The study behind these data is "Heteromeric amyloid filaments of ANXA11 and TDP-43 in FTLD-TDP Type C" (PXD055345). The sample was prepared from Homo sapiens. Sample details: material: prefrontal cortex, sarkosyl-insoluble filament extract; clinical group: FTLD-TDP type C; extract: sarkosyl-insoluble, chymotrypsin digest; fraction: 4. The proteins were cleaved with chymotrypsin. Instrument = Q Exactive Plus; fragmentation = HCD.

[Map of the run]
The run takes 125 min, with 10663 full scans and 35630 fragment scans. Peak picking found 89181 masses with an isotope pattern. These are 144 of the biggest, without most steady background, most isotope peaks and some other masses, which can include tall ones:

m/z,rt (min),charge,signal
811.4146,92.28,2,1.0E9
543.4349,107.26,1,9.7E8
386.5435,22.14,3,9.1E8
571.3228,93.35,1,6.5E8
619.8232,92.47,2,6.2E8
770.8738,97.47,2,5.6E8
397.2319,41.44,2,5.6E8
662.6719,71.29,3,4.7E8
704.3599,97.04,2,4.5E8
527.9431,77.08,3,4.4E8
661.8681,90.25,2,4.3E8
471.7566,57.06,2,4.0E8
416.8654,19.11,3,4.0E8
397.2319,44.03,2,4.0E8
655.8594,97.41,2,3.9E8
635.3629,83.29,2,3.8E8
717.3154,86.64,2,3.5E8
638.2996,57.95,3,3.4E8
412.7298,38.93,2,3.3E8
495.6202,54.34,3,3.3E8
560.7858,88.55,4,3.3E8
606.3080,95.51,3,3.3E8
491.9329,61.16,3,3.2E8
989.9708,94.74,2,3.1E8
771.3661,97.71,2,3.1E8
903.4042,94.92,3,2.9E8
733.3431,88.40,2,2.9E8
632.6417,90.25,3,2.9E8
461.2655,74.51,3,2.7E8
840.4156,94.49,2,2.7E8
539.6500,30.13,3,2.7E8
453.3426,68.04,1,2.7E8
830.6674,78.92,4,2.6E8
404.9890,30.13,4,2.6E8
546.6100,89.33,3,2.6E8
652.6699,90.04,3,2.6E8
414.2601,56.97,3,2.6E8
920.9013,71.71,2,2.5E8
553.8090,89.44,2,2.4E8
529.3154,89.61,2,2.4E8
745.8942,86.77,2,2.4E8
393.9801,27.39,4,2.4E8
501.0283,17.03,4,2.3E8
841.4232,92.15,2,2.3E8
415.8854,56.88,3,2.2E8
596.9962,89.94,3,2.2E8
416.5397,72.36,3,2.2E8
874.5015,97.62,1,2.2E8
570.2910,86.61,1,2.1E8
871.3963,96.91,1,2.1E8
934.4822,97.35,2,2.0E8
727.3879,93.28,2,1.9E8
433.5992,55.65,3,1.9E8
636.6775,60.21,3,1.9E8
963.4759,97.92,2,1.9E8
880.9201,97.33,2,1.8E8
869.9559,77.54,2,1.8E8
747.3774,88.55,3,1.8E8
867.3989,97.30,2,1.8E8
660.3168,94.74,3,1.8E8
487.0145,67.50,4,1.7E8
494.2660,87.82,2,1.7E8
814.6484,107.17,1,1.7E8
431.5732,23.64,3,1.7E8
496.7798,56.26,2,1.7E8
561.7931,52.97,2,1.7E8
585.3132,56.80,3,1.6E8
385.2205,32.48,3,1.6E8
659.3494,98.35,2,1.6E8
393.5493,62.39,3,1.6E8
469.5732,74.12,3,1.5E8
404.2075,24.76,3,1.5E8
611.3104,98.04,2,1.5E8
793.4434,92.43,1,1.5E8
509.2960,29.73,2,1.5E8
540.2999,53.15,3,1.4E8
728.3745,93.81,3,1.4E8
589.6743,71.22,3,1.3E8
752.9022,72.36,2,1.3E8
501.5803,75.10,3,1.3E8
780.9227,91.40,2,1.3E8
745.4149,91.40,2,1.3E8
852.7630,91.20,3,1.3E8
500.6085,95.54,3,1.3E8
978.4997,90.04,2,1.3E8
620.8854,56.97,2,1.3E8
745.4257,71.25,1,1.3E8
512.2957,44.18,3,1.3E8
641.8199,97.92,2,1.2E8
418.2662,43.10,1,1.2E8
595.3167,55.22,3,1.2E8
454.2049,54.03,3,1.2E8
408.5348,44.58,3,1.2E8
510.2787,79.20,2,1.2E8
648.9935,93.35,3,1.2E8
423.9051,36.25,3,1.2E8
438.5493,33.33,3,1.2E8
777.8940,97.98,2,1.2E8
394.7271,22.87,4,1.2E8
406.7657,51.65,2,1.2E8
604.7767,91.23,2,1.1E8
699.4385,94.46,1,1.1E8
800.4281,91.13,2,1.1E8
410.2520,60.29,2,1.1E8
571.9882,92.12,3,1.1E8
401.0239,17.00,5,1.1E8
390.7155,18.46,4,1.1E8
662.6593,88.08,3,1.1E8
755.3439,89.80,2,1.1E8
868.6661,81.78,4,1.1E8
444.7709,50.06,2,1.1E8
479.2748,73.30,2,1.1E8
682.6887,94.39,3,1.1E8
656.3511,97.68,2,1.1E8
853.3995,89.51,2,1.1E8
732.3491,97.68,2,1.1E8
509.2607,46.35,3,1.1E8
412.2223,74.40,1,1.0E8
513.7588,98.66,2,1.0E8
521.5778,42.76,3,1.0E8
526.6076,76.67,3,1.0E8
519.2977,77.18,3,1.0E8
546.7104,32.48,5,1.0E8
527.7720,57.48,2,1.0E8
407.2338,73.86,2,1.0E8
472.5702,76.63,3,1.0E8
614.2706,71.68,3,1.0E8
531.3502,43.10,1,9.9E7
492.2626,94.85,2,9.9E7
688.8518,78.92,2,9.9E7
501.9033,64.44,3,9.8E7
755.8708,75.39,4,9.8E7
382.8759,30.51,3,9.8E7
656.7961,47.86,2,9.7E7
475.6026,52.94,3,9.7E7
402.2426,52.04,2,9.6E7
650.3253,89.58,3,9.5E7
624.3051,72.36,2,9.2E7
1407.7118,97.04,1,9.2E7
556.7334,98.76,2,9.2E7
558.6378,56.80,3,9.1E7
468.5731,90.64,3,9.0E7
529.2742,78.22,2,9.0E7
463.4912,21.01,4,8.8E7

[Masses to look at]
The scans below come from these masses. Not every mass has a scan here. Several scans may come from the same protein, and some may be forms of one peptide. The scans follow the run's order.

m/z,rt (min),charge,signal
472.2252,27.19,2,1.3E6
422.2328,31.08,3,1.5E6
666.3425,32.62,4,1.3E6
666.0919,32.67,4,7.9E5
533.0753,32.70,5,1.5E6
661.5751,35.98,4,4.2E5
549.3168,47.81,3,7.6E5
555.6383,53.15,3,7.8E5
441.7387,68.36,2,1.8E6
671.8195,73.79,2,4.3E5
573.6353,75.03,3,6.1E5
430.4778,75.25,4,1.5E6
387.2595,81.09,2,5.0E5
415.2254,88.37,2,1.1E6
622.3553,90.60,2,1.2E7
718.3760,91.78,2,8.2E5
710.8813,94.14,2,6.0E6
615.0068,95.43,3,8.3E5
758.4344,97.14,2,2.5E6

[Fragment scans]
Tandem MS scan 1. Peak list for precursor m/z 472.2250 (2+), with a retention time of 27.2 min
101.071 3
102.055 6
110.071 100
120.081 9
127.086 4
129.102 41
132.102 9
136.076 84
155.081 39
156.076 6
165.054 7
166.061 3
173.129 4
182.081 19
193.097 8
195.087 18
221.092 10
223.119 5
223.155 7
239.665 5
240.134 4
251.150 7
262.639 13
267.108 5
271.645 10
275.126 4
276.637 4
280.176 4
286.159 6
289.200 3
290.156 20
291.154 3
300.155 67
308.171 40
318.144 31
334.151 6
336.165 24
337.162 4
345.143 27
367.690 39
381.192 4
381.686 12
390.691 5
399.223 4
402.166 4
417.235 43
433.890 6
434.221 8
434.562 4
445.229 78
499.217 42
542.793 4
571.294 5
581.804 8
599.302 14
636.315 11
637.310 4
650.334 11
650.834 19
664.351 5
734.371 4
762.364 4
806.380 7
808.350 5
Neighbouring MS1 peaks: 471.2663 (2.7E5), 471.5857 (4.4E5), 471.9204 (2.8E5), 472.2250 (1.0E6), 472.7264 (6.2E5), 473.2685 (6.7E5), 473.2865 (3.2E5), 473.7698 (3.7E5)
Interpreted peaks: imm(H) (110.071); imm(Y) (136.076); b(4) (445.229); b(6)^2 (300.155); a(4) (417.235); y(4) (499.217); b(3) (308.171); int. PG (155.081); int. PGY (318.144); y(2) (345.143); y(1) (182.081); b(2) (195.087); b(6) (599.302); b(5)-18^2 (262.639); b(7)^2 (381.686); b(5)^2 (271.645); int. GY (221.092); int. GY-28 (193.097); y(7) (806.380); int. LH-28 (223.155); int. LH (251.150); b(4)^2 (223.119); a(7) (734.371); a(3) (280.176); y(3) (402.166); b(7) (762.364); int. PG-28 (127.086); b(6)-18^2 (291.154)
Proposed peptides:
* HGLHPGYY (0.99)
Protein: Membrane-bound acylglycerophosphatidylinositol O-acyltransferase MBOAT7 (MBOAT7, Q96N66)

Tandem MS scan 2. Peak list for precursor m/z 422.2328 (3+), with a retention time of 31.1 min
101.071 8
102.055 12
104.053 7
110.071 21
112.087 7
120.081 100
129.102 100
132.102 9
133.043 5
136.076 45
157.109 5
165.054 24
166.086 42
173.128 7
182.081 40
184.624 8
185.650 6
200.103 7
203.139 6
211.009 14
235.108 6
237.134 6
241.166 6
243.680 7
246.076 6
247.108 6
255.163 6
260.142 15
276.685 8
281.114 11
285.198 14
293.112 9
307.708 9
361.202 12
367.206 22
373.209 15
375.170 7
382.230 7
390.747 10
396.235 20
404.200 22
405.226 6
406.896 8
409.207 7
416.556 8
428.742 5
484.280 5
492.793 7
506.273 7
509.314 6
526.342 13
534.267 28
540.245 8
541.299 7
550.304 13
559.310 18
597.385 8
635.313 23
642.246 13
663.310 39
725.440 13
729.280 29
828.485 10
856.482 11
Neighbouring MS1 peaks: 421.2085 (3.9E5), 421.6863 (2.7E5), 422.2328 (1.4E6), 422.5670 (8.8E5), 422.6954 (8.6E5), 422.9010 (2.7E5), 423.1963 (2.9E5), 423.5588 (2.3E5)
Interpreted peaks: imm(F) (120.081); y(1) (166.086); b(2) (285.198); b(4) (526.342); b(9)^2 (550.304); b(6) (725.440); y(2) (281.114); b(7) (856.482); a(7) (828.485); prec-17^3 (416.556); y(4) (540.245); b(5) (597.385); imm(Q) (101.071); b(8)^2 (492.793); imm(M) (104.053); b(9)-18^2 (541.299); y(3) (409.207); int. MKD (375.170); imm(R-17) (112.087); b(4)-17 (509.314); b(4)-17^2 (255.163); b(7)^2 (428.742); b(8)-17^2 (484.280)
Proposed peptides:
* RKLQAQMKDF (0.99)
Protein: Myosin-11 (MYH11, P35749)

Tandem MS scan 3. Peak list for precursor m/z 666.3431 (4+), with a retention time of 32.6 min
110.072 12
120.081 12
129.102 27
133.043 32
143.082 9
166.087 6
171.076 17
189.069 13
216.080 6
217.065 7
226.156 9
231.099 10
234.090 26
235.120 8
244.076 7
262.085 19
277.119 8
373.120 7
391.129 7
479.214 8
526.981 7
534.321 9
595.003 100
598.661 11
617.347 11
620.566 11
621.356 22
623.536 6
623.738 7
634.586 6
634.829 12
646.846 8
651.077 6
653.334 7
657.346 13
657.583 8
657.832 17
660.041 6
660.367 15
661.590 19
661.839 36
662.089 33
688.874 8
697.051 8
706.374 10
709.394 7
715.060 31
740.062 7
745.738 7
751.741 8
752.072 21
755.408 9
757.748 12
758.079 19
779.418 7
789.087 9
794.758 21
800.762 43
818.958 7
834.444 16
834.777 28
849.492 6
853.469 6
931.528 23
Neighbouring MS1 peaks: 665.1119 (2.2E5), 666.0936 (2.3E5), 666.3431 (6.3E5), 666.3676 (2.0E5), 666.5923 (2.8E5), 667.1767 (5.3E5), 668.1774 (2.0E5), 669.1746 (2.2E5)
Interpreted peaks: y(20)^3 (800.762); prec-17^4 (661.839); prec-17^4 M+1 (662.089); a(1) (133.043); y(18)^3 (715.060); y(21)^3 M+1 (834.777); a(2) (234.090); y(15)^2 (931.528); y(15)^3 (621.356); b(2) (262.085); y(19)^3 M+1 (758.079); prec-18^4 (661.590); y(21)^3 (834.444); imm(F) (120.081); imm(H) (110.072); y(19)^3 (757.748); y(10)^2 (617.347); y(2)-18 (277.119); y(13)^2 (818.958); b(3) (391.129); b(2)-18 (244.076); b(3)-18 (373.120); y(1) (166.087)
Proposed peptides:
* C[+57.0215]TEQGSHPKFQKPKQLKDKTEF with an M+1 precursor (0.90)
Protein: Myosin-11 (MYH11, P35749)

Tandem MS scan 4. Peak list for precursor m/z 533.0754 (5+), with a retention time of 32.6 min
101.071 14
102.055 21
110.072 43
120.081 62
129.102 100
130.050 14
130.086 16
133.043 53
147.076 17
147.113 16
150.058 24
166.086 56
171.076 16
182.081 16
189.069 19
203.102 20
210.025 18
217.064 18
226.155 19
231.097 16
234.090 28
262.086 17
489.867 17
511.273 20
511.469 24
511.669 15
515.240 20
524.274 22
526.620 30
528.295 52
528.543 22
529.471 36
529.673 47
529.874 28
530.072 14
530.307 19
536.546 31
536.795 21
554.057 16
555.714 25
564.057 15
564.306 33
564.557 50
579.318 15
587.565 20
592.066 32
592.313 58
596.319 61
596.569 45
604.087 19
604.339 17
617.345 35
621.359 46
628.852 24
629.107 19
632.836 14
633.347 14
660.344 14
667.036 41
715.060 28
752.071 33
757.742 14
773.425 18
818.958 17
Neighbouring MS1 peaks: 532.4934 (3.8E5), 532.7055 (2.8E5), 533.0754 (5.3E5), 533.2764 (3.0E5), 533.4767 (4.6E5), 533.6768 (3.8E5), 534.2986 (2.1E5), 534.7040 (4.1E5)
Interpreted peaks: imm(F) (120.081); y(1) (166.086); a(1) (133.043); prec-17^5 (529.673); y(15)^3 (621.359); imm(H) (110.072); y(16)^3 (667.036); prec-18^5 (529.471); y(10)^2 (617.345); a(2) (234.090); prec-17^5 M+1 (529.874); y(18)^3 (715.060); y(4) (524.274); imm(E) (102.055); b(2) (262.086); y(13)^2 (818.958); imm(Q) (101.071); prec-17^5 M+2 (530.072); y(19)^3 (757.742)
Proposed peptides:
* C[+57.0215]TEQGSHPKFQKPKQLKDKTEF (0.90)
Protein: Myosin-11 (MYH11, P35749)

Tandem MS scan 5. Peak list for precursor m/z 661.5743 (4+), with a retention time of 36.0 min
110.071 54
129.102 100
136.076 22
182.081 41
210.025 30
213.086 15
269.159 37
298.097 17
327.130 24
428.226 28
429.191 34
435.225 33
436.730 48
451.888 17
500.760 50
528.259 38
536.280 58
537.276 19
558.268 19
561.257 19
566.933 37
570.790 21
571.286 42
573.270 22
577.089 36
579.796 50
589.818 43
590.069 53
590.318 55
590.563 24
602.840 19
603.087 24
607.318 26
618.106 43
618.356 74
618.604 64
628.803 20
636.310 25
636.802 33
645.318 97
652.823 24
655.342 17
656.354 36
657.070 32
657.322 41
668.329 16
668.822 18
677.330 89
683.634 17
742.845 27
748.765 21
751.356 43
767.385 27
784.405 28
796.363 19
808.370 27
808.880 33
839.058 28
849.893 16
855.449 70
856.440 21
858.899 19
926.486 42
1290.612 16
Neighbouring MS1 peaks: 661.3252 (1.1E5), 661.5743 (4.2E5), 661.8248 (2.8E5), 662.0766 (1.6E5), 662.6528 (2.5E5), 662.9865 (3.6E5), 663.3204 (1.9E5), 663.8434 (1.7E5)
Interpreted peaks: b(2)^2 (129.102); b(11)^2 (645.318); y(12)^2 (677.330); y(7) (855.449); b(9)^2 (536.280); imm(H) (110.071); b(10)^2 (579.796); b(8)^2 (500.760); b(7)^2 (436.730); b(13)^2 (751.356); y(8) (926.486); y(10)^2 (571.286); prec-17^4 M+1 (657.322); y(4) (528.259); y(2) (269.159); y(5) (656.354); y(3) (429.191); b(11)-17^2 (636.802); prec-17^4 (657.070); y(7)^2 (428.226); y(6) (784.405); y(6)-17 (767.385); b(14)^2 (808.370); y(13)^2 (742.845); b(11)-18^2 (636.310); int. PDN (327.130); b(10)-18^2 (570.790); y(11)^2 (628.803); b(15)^2 (858.899); y(12)-17^2 (668.822); int. C[+57.0215]H (298.097); y(12)^3 (451.888); y(12)-18^2 (668.329); b(15)-18^2 (849.893); int. PD (213.086)
Proposed peptides:
* KKERNTDQASMPDNTAAQKVC[+57.0215]HL with an M+1 precursor (0.99)
Protein: Myosin-11 (MYH11, P35749)

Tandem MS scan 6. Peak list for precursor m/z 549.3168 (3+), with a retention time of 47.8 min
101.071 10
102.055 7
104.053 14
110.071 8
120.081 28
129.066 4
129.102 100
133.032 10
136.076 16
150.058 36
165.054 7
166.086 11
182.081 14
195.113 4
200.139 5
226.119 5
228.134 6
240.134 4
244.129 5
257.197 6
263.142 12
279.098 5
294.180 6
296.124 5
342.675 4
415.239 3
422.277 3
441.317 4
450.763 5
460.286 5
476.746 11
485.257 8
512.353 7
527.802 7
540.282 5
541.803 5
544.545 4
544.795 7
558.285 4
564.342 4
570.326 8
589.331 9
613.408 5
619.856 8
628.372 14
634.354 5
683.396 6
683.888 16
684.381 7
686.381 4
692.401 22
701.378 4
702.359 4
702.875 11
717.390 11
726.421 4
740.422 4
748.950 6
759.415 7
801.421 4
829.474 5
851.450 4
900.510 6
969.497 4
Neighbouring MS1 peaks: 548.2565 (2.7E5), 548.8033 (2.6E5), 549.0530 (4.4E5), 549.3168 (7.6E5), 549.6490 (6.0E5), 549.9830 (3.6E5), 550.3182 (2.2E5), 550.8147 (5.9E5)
Interpreted peaks: b(2)^2 (129.102); y(1) (150.058); b(13)^2 (692.401); b(13)-17^2 (683.888); imm(M) (104.053); b(12)^2 (628.372); y(2) (263.142); imm(Q) (101.071); b(12)-17^2 (619.856); y(14)^2 (759.415); imm(E) (102.055); b(5) (512.353); b(2) (257.197); b(9) (900.510); b(14)^2 (748.950); b(7)-17 (683.396); int. VQ (228.134); b(8) (829.474); int. KA (200.139); b(6) (613.408); b(9)^2 (450.763); b(4) (441.317); b(14)-17^2 (740.422); b(11)^2 (564.342); b(8)^2 (415.239)
Proposed peptides:
* KKALATSEAKVQQLM (0.99)
Protein: ARF GTPase-activating protein GIT1 (GIT1, Q9Y2X7)

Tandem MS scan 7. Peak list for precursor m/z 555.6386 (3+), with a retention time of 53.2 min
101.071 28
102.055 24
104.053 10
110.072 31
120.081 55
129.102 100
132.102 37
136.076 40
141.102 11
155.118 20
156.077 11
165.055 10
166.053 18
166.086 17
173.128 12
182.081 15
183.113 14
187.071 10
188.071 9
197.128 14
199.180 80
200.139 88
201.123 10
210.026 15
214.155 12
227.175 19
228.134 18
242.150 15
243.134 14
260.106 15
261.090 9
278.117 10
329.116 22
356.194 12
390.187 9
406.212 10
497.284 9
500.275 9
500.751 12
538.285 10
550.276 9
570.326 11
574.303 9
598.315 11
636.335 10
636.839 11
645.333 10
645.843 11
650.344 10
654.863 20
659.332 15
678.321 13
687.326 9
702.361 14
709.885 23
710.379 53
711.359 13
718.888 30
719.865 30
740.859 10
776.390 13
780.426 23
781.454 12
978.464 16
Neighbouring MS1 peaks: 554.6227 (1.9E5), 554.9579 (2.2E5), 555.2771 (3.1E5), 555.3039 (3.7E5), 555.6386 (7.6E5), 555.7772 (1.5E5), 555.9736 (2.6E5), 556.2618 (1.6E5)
Interpreted peaks: a(2) (200.139); imm(F) (120.081); y(12)-17^2 (710.379); y(12)^2 (718.888); imm(Q) (101.071); y(12)-18^2 (709.885); y(11)^2 (654.863); b(2) (228.134); y(1) (166.086); b(3) (356.194); y(10)^2 (598.315); y(5) (650.344); y(8)^2 (497.284)
Proposed peptides:
* NIQLSDSKKKLQDF with an M+1 precursor (0.90)
Protein: Myosin-11 (MYH11, P35749)

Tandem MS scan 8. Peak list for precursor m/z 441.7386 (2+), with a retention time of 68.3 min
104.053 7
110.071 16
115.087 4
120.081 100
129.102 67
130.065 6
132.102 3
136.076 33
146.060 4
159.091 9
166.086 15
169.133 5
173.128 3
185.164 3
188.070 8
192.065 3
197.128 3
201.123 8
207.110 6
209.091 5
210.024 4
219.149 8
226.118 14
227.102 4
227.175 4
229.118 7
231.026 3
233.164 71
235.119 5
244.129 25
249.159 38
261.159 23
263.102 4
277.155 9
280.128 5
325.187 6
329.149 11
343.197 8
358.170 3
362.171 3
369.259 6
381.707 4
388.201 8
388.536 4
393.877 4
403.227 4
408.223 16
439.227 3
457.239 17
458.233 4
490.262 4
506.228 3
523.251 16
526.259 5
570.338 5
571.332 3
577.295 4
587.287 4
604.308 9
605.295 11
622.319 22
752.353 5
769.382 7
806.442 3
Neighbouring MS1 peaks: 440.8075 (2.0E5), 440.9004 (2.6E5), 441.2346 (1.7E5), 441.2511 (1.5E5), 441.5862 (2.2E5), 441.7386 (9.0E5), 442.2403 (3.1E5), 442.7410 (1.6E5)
Interpreted peaks: imm(F) (120.081); a(2) (233.164); int. DK (244.129); b(2) (261.159); y(5) (622.319); b(4)-18 (457.239); y(3) (408.223); y(4) (523.251); y(1) (166.086); y(5)-17 (605.295); y(5)-18 (604.308); int. VDK (343.197); y(6) (769.382); y(2) (280.128); y(6)-17 (752.353); int. FVDK (490.262); y(2)-17 (263.102); int. DKN (358.170); y(4)-17 (506.228); int. FVD (362.171)
Proposed peptides:
* LFVDKNF (0.99)
Protein: Myosin-11 (MYH11, P35749)

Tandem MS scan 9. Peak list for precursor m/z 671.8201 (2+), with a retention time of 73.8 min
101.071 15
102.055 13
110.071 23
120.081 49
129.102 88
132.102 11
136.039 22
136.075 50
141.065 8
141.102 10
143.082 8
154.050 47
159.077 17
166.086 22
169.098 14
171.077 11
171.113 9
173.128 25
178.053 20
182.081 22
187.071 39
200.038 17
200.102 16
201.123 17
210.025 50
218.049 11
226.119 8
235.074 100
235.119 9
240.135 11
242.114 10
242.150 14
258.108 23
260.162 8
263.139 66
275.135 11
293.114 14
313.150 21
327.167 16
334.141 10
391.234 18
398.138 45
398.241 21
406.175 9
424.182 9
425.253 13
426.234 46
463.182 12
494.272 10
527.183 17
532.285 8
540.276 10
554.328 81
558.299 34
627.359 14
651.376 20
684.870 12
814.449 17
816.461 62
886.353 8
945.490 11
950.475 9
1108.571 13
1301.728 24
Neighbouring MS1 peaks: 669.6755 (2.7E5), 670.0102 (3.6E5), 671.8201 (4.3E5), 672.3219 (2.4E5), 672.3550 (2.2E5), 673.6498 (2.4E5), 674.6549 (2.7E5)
Interpreted peaks: b(2) (235.074); int. PGSALK (554.328); y(2) (263.139); y(8) (816.461); imm(Y) (136.075); imm(F) (120.081); int. PGSAL (426.234); b(3) (398.138); y(1) (166.086); int. PGSA (313.150); y(3) (391.234); b(4) (527.183); y(10) (1108.571); imm(E) (102.055); b(4)-64 (463.182); b(2)-64 (171.077); int. PGS (242.114); b(3)-64 (334.141)
Proposed peptides:
* SM[+15.9949]YEPGSALKPF (0.99)
Protein: ARF GTPase-activating protein GIT1 (GIT1, Q9Y2X7)

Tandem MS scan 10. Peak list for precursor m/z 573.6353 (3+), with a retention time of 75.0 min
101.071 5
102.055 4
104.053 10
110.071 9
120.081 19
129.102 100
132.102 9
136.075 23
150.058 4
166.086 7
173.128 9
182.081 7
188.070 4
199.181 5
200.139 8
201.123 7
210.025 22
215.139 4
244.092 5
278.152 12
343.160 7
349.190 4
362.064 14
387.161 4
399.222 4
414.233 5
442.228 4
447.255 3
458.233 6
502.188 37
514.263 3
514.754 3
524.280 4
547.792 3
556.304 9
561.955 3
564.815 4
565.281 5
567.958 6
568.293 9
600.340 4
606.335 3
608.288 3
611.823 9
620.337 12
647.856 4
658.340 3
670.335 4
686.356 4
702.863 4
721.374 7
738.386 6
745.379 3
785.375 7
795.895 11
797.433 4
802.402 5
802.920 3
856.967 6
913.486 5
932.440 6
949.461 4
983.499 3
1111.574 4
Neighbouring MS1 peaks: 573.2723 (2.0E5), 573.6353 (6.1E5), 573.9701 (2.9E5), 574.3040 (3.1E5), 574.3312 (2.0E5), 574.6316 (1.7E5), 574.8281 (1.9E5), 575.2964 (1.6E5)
Interpreted peaks: b(11)^2 (620.337); y(2) (278.152); y(14)^2 (795.895); imm(M) (104.053); b(11)-17^2 (611.823); prec-17^3 M+1 (568.293); b(10)^2 (556.304); b(13)^2 (721.374); prec-17^3 (567.958); y(13)^2 (738.386); imm(Q) (101.071); y(1) (150.058); y(3) (349.190); b(10)-17^2 (547.792); y(5) (608.288)
Proposed peptides:
* KDVDRIVGLDQMAKM (0.99)
Protein: Myosin-11 (MYH11, P35749)

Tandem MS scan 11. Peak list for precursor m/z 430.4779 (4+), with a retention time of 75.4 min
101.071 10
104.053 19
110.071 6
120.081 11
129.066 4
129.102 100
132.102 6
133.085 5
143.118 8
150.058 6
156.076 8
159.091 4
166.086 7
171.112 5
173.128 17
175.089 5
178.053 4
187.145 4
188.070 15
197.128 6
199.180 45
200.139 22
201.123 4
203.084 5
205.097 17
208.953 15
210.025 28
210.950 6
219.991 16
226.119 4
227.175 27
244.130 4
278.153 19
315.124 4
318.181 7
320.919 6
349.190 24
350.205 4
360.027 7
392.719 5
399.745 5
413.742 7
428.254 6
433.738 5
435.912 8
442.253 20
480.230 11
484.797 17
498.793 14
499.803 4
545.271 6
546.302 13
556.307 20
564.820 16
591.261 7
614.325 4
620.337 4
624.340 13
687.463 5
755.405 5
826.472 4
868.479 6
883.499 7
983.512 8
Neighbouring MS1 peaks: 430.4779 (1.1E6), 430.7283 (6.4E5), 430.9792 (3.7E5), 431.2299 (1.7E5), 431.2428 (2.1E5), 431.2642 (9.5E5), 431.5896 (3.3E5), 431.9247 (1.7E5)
Same neutral mass as scan 10, at another charge and at about the same time. Recurring here: that scan's b(10)^2, b(11)^2, y(1), y(2) and y(3).
Interpreted peaks: y(3) (349.190); b(10)^2 (556.307); b(8)^2 (442.253); y(2) (278.153); imm(M) (104.053); b(9)^2 (498.793); y(4) (480.230); imm(Q) (101.071); y(5)-17 (591.261); b(8) (883.499); b(7)^2 (413.742); y(1) (150.058); b(8)-17^2 (433.738); b(2)-18 (226.119); b(5) (614.325); b(7) (826.472); b(11)^2 (620.337); b(2) (244.130)
Proposed peptides:
* KDVDRIVGLDQMAKM (0.99)
Protein: Myosin-11 (MYH11, P35749)

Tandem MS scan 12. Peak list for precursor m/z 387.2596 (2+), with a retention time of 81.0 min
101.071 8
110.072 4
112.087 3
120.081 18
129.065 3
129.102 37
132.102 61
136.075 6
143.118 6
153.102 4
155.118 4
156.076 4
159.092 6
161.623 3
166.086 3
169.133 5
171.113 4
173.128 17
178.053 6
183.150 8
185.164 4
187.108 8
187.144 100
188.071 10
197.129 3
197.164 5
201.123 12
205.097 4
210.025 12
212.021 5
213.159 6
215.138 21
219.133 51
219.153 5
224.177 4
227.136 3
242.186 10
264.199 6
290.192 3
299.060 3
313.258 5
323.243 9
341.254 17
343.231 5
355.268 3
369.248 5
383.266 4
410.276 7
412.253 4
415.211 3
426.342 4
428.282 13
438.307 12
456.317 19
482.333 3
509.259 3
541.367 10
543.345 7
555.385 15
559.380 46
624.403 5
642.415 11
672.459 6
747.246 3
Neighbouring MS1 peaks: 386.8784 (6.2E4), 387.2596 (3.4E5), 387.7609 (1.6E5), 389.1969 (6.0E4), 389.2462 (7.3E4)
Interpreted peaks: a(2) (187.144); y(1) (132.102); y(2) (219.133); y(5) (559.380); b(2) (215.138); b(4) (456.317); int. KLV (341.254); b(5) (555.385); int. KLVS (428.282); y(2)-18 (201.123); b(4)-18 (438.307); b(6) (642.415); int. LK (242.186); y(5)-18 (541.367); int. VS (187.108); y(6) (672.459); int. LV (213.159); b(3) (343.231); b(6)-18 (624.403); int. LV-28 (185.164); b(2)-18 (197.129); int. LKL (355.268)
Proposed peptides:
* TLKLVSL (0.98)
Protein: Membrane-bound acylglycerophosphatidylinositol O-acyltransferase MBOAT7 (MBOAT7, Q96N66)

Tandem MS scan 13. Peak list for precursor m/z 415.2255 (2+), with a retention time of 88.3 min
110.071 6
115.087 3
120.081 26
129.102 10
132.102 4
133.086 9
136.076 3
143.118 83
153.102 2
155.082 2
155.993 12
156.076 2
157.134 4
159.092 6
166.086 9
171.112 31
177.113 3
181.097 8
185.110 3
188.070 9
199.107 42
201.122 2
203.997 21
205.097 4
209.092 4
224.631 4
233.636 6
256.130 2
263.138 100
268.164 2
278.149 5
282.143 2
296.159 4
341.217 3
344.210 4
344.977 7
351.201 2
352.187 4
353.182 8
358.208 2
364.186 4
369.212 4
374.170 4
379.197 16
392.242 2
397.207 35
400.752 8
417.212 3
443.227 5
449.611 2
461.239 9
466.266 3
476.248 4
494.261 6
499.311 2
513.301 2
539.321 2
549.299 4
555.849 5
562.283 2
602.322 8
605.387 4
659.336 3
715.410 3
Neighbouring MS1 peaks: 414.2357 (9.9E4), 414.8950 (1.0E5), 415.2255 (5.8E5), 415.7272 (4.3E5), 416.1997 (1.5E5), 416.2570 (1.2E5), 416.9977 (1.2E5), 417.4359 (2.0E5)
Interpreted peaks: y(2) (263.138); a(2) (143.118); int. PT (199.107); int. PTPT (397.207); b(2) (171.112); imm(F) (120.081); y(1) (166.086); y(4) (461.239); int. PT-18 (181.097); int. PTPTP (494.261); int. PTP-18 (278.149); y(4)-18 (443.227); int. PTP (296.159); b(6)-18 (549.299); y(3) (364.186); b(4) (369.212); a(4) (341.217); y(6) (659.336); b(5) (466.266); y(5) (562.283); b(3) (268.164); b(2)-18 (153.102); b(4)-18 (351.201)
Proposed peptides:
* GLPTPTPF (0.99)
Protein: Membrane-bound acylglycerophosphatidylinositol O-acyltransferase MBOAT7 (MBOAT7, Q96N66)

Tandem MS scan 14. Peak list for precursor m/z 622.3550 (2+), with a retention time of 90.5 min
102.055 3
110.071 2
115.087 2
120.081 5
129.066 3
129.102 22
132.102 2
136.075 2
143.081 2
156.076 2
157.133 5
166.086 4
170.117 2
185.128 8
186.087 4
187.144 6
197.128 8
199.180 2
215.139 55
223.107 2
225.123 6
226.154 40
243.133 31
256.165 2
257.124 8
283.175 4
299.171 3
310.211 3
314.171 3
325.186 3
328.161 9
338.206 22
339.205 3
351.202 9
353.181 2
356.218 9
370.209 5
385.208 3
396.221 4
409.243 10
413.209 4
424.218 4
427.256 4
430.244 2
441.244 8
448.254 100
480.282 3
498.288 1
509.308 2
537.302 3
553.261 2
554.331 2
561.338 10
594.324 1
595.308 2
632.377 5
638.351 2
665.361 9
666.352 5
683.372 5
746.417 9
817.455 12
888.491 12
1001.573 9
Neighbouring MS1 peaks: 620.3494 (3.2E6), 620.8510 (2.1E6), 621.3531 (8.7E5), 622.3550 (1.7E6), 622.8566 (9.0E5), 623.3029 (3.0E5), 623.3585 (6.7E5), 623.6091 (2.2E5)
Interpreted peaks: y(4) (448.254); a(2) (215.139); int. PK (226.154); b(2) (243.133); b(3)-18 (338.206); y(8) (817.455); y(9) (888.491); b(4)-18 (409.243); y(5) (561.338); y(3) (351.202); int. AANA (328.161); y(10) (1001.573); y(7) (746.417); b(3) (356.218); b(7)-18 (665.361); int. AAN (257.124); int. LA (185.128); b(2)-18 (225.123); imm(F) (120.081); int. LA-28 (157.133); y(6) (632.377); b(7) (683.372); int. LAAN (370.209); y(1) (166.086); int. AN (186.087); int. PKG (283.175); b(4) (427.256); int. NAIP (396.221); b(5)-18 (480.282); a(1) (102.055); int. NAI (299.171); int. LAA (256.165); b(6)-17 (595.308); y(4)-18 (430.244); y(2) (223.107); int. AA (143.081); int. AA-28 (115.087); b(6)-18 (594.324); b(5) (498.288)
Proposed peptides:
* EILAANAIPKGF (0.99)
Protein: Myosin-11 (MYH11, P35749)

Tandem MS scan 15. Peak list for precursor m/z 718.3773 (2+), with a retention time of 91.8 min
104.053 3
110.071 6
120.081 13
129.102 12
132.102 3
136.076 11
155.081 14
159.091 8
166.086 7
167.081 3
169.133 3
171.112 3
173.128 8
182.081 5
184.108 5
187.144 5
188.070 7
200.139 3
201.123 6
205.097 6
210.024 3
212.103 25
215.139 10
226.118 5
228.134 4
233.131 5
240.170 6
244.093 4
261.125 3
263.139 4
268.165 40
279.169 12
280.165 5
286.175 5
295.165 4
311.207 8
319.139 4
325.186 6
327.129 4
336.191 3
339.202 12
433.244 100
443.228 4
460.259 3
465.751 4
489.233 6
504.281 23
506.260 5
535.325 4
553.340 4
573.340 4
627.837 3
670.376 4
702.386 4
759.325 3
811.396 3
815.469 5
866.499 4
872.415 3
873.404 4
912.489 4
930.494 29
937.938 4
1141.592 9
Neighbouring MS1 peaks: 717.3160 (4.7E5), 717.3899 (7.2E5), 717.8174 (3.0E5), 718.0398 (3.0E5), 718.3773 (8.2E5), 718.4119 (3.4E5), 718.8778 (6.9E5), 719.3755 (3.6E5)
Interpreted peaks: b(8) (930.494); imm(Y) (136.076); b(10) (1141.592); int. PNL (325.186); y(4)-17 (489.233); y(1) (182.081); y(4) (506.260); a(2) (233.131); b(7) (815.469); y(2) (295.165); b(6) (702.386); b(8)^2 (465.751); b(8)-18 (912.489); int. DPN (327.129); b(5) (573.340); b(8)-64 (866.499); b(4)-17 (443.228); b(4) (460.259); b(11)^2 (627.837); b(2) (261.125); imm(M) (104.053)
Proposed peptides:
* M[+15.9949]IKALELDPNLY (0.99)
Protein: Myosin-11 (MYH11, P35749)

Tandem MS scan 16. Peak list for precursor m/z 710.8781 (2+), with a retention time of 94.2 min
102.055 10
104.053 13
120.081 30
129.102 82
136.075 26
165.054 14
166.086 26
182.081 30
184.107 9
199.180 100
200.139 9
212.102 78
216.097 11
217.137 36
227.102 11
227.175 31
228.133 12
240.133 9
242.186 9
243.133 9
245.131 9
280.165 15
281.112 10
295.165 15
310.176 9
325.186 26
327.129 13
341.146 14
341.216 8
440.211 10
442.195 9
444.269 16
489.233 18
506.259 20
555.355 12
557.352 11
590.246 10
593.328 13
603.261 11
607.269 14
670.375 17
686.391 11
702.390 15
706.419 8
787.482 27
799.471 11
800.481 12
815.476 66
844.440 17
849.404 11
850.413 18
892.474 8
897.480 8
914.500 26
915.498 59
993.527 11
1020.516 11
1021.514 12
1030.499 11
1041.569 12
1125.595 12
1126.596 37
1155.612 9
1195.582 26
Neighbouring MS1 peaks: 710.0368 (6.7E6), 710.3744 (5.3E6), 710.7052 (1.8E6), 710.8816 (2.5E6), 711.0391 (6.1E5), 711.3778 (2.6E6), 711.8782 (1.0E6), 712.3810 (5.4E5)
Interpreted peaks: b(8) M+1 (915.498); b(10) M+1 (1126.596); a(2) (217.137); y(1) (182.081); int. PNL (325.186); b(8) (914.500); imm(Y) (136.075); y(4) (506.259); y(4)-17 (489.233); y(2) (295.165); imm(M) (104.053); int. DPN (327.129); b(10) (1125.595); b(7) M+1 (800.481); b(6) (686.391); b(5) (557.352); b(7) (799.471); y(9)-17 (1030.499); int. LDPN (440.211); imm(E) (102.055); b(2) (245.131); b(8)-17 (897.480)
Proposed peptides:
* MIKALELDPNLY with an M+1 precursor (0.90)
Protein: Myosin-11 (MYH11, P35749)

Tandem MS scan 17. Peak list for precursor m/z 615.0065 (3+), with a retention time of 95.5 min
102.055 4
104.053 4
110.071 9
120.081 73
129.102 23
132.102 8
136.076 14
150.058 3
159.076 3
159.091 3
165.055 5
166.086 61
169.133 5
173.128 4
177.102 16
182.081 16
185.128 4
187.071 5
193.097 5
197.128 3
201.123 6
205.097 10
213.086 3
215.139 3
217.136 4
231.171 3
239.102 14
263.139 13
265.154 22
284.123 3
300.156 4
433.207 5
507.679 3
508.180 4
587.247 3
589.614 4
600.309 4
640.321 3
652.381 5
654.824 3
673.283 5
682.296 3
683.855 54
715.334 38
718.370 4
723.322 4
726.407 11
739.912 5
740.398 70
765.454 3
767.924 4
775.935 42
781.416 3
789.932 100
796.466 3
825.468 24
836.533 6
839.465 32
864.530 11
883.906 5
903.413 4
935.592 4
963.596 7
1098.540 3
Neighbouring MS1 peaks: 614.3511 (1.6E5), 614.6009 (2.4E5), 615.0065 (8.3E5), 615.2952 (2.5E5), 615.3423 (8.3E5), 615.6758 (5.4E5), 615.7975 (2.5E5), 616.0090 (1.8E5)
Interpreted peaks: b(14)^2 (789.932); imm(F) (120.081); b(13)^2 (740.398); y(1) (166.086); b(12)^2 (683.855); b(6) (715.334); b(15)^2 (839.465); y(2) (265.154); int. GE (187.071); int. PIRVGE (652.381); imm(E) (102.055); int. GEI (300.156); b(5) (600.309); int. DP (213.086); int. GE-28 (159.076); b(14)-17^2 (781.416)
Proposed peptides:
* TNRVEDPIRVGEIVVF (0.90)
Protein: Signal peptidase complex catalytic subunit SEC11A (SEC11A, P67812)

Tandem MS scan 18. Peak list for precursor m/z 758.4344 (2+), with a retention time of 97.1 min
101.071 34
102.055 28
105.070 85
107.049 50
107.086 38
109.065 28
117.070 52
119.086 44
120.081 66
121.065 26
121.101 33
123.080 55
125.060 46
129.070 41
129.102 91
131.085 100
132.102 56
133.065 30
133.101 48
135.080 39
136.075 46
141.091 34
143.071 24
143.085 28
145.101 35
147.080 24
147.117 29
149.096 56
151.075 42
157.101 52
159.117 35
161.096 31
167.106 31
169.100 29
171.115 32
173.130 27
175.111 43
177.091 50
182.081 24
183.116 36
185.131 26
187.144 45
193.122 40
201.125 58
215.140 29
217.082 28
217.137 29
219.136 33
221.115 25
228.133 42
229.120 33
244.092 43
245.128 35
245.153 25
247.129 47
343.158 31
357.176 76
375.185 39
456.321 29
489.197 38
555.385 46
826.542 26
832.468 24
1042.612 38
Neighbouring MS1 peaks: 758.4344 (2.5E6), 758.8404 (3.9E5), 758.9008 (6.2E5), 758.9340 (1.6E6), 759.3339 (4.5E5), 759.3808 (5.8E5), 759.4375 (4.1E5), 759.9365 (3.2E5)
Relative to scan 12, the neutral mass is about 742.35 Da heavier. Shared peaks include scan 12's b(2), b(4), b(5) and y(1).
Interpreted peaks: y(3)-18 (357.176); y(1) (132.102); y(2) (247.129); b(5) (555.385); a(2) (187.144); y(3) (375.185); b(10) (1042.612); imm(Q) (101.071); y(2)-18 (229.120); b(4) (456.321); b(2) (215.140); imm(E) (102.055); b(8) (826.542)
Proposed peptides:
* TLKLVSLASEVQDL (0.99)
Protein: Membrane-bound acylglycerophosphatidylinositol O-acyltransferase MBOAT7 (MBOAT7, Q96N66)

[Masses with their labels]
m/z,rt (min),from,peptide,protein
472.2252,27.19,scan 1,HGLHPGYY,MBOAT7
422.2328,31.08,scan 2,RKLQAQMKDF,MYH11
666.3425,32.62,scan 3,C[+57.0215]TEQGSHPKFQKPKQLKDKTEF with an M+1 precursor,MYH11
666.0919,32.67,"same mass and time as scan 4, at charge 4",C[+57.0215]TEQGSHPKFQKPKQLKDKTEF,MYH11
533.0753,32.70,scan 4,C[+57.0215]TEQGSHPKFQKPKQLKDKTEF,MYH11
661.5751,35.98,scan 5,KKERNTDQASMPDNTAAQKVC[+57.0215]HL with an M+1 precursor,MYH11
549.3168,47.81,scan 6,KKALATSEAKVQQLM,GIT1
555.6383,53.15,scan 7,NIQLSDSKKKLQDF with an M+1 precursor,MYH11
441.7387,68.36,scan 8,LFVDKNF,MYH11
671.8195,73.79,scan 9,SM[+15.9949]YEPGSALKPF,GIT1
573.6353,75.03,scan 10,KDVDRIVGLDQMAKM,MYH11
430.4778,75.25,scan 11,KDVDRIVGLDQMAKM,MYH11
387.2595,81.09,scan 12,TLKLVSL,MBOAT7
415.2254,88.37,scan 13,GLPTPTPF,MBOAT7
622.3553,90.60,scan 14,EILAANAIPKGF,MYH11
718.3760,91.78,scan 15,M[+15.9949]IKALELDPNLY,MYH11
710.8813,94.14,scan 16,MIKALELDPNLY with an M+1 precursor,MYH11
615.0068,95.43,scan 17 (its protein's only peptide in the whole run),TNRVEDPIRVGEIVVF,SEC11A (rests on one peptide)
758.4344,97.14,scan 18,TLKLVSLASEVQDL,MBOAT7

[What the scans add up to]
- Scans 1, 12, 13 and 18: 4 peptides of Membrane-bound acylglycerophosphatidylinositol O-acyltransferase MBOAT7 (MBOAT7, Q96N66). These scans cover residues 93-100, 109-122 and 356-363 of its 472 residues.
- Scans 2, 3, 4, 5, 7, 8, 10, 11, 14, 15 and 16: 8 peptides of Myosin-11 (MYH11, P35749). These scans cover residues 14-20, 362-384, 554-575, 620-634, 729-740, 750-761, 1370-1383 and 1648-1657 of its 1972 residues.
- Scans 6 and 9: 2 peptides of ARF GTPase-activating protein GIT1 (GIT1, Q9Y2X7). These scans cover residues 430-444 and 508-519 of its 761 residues.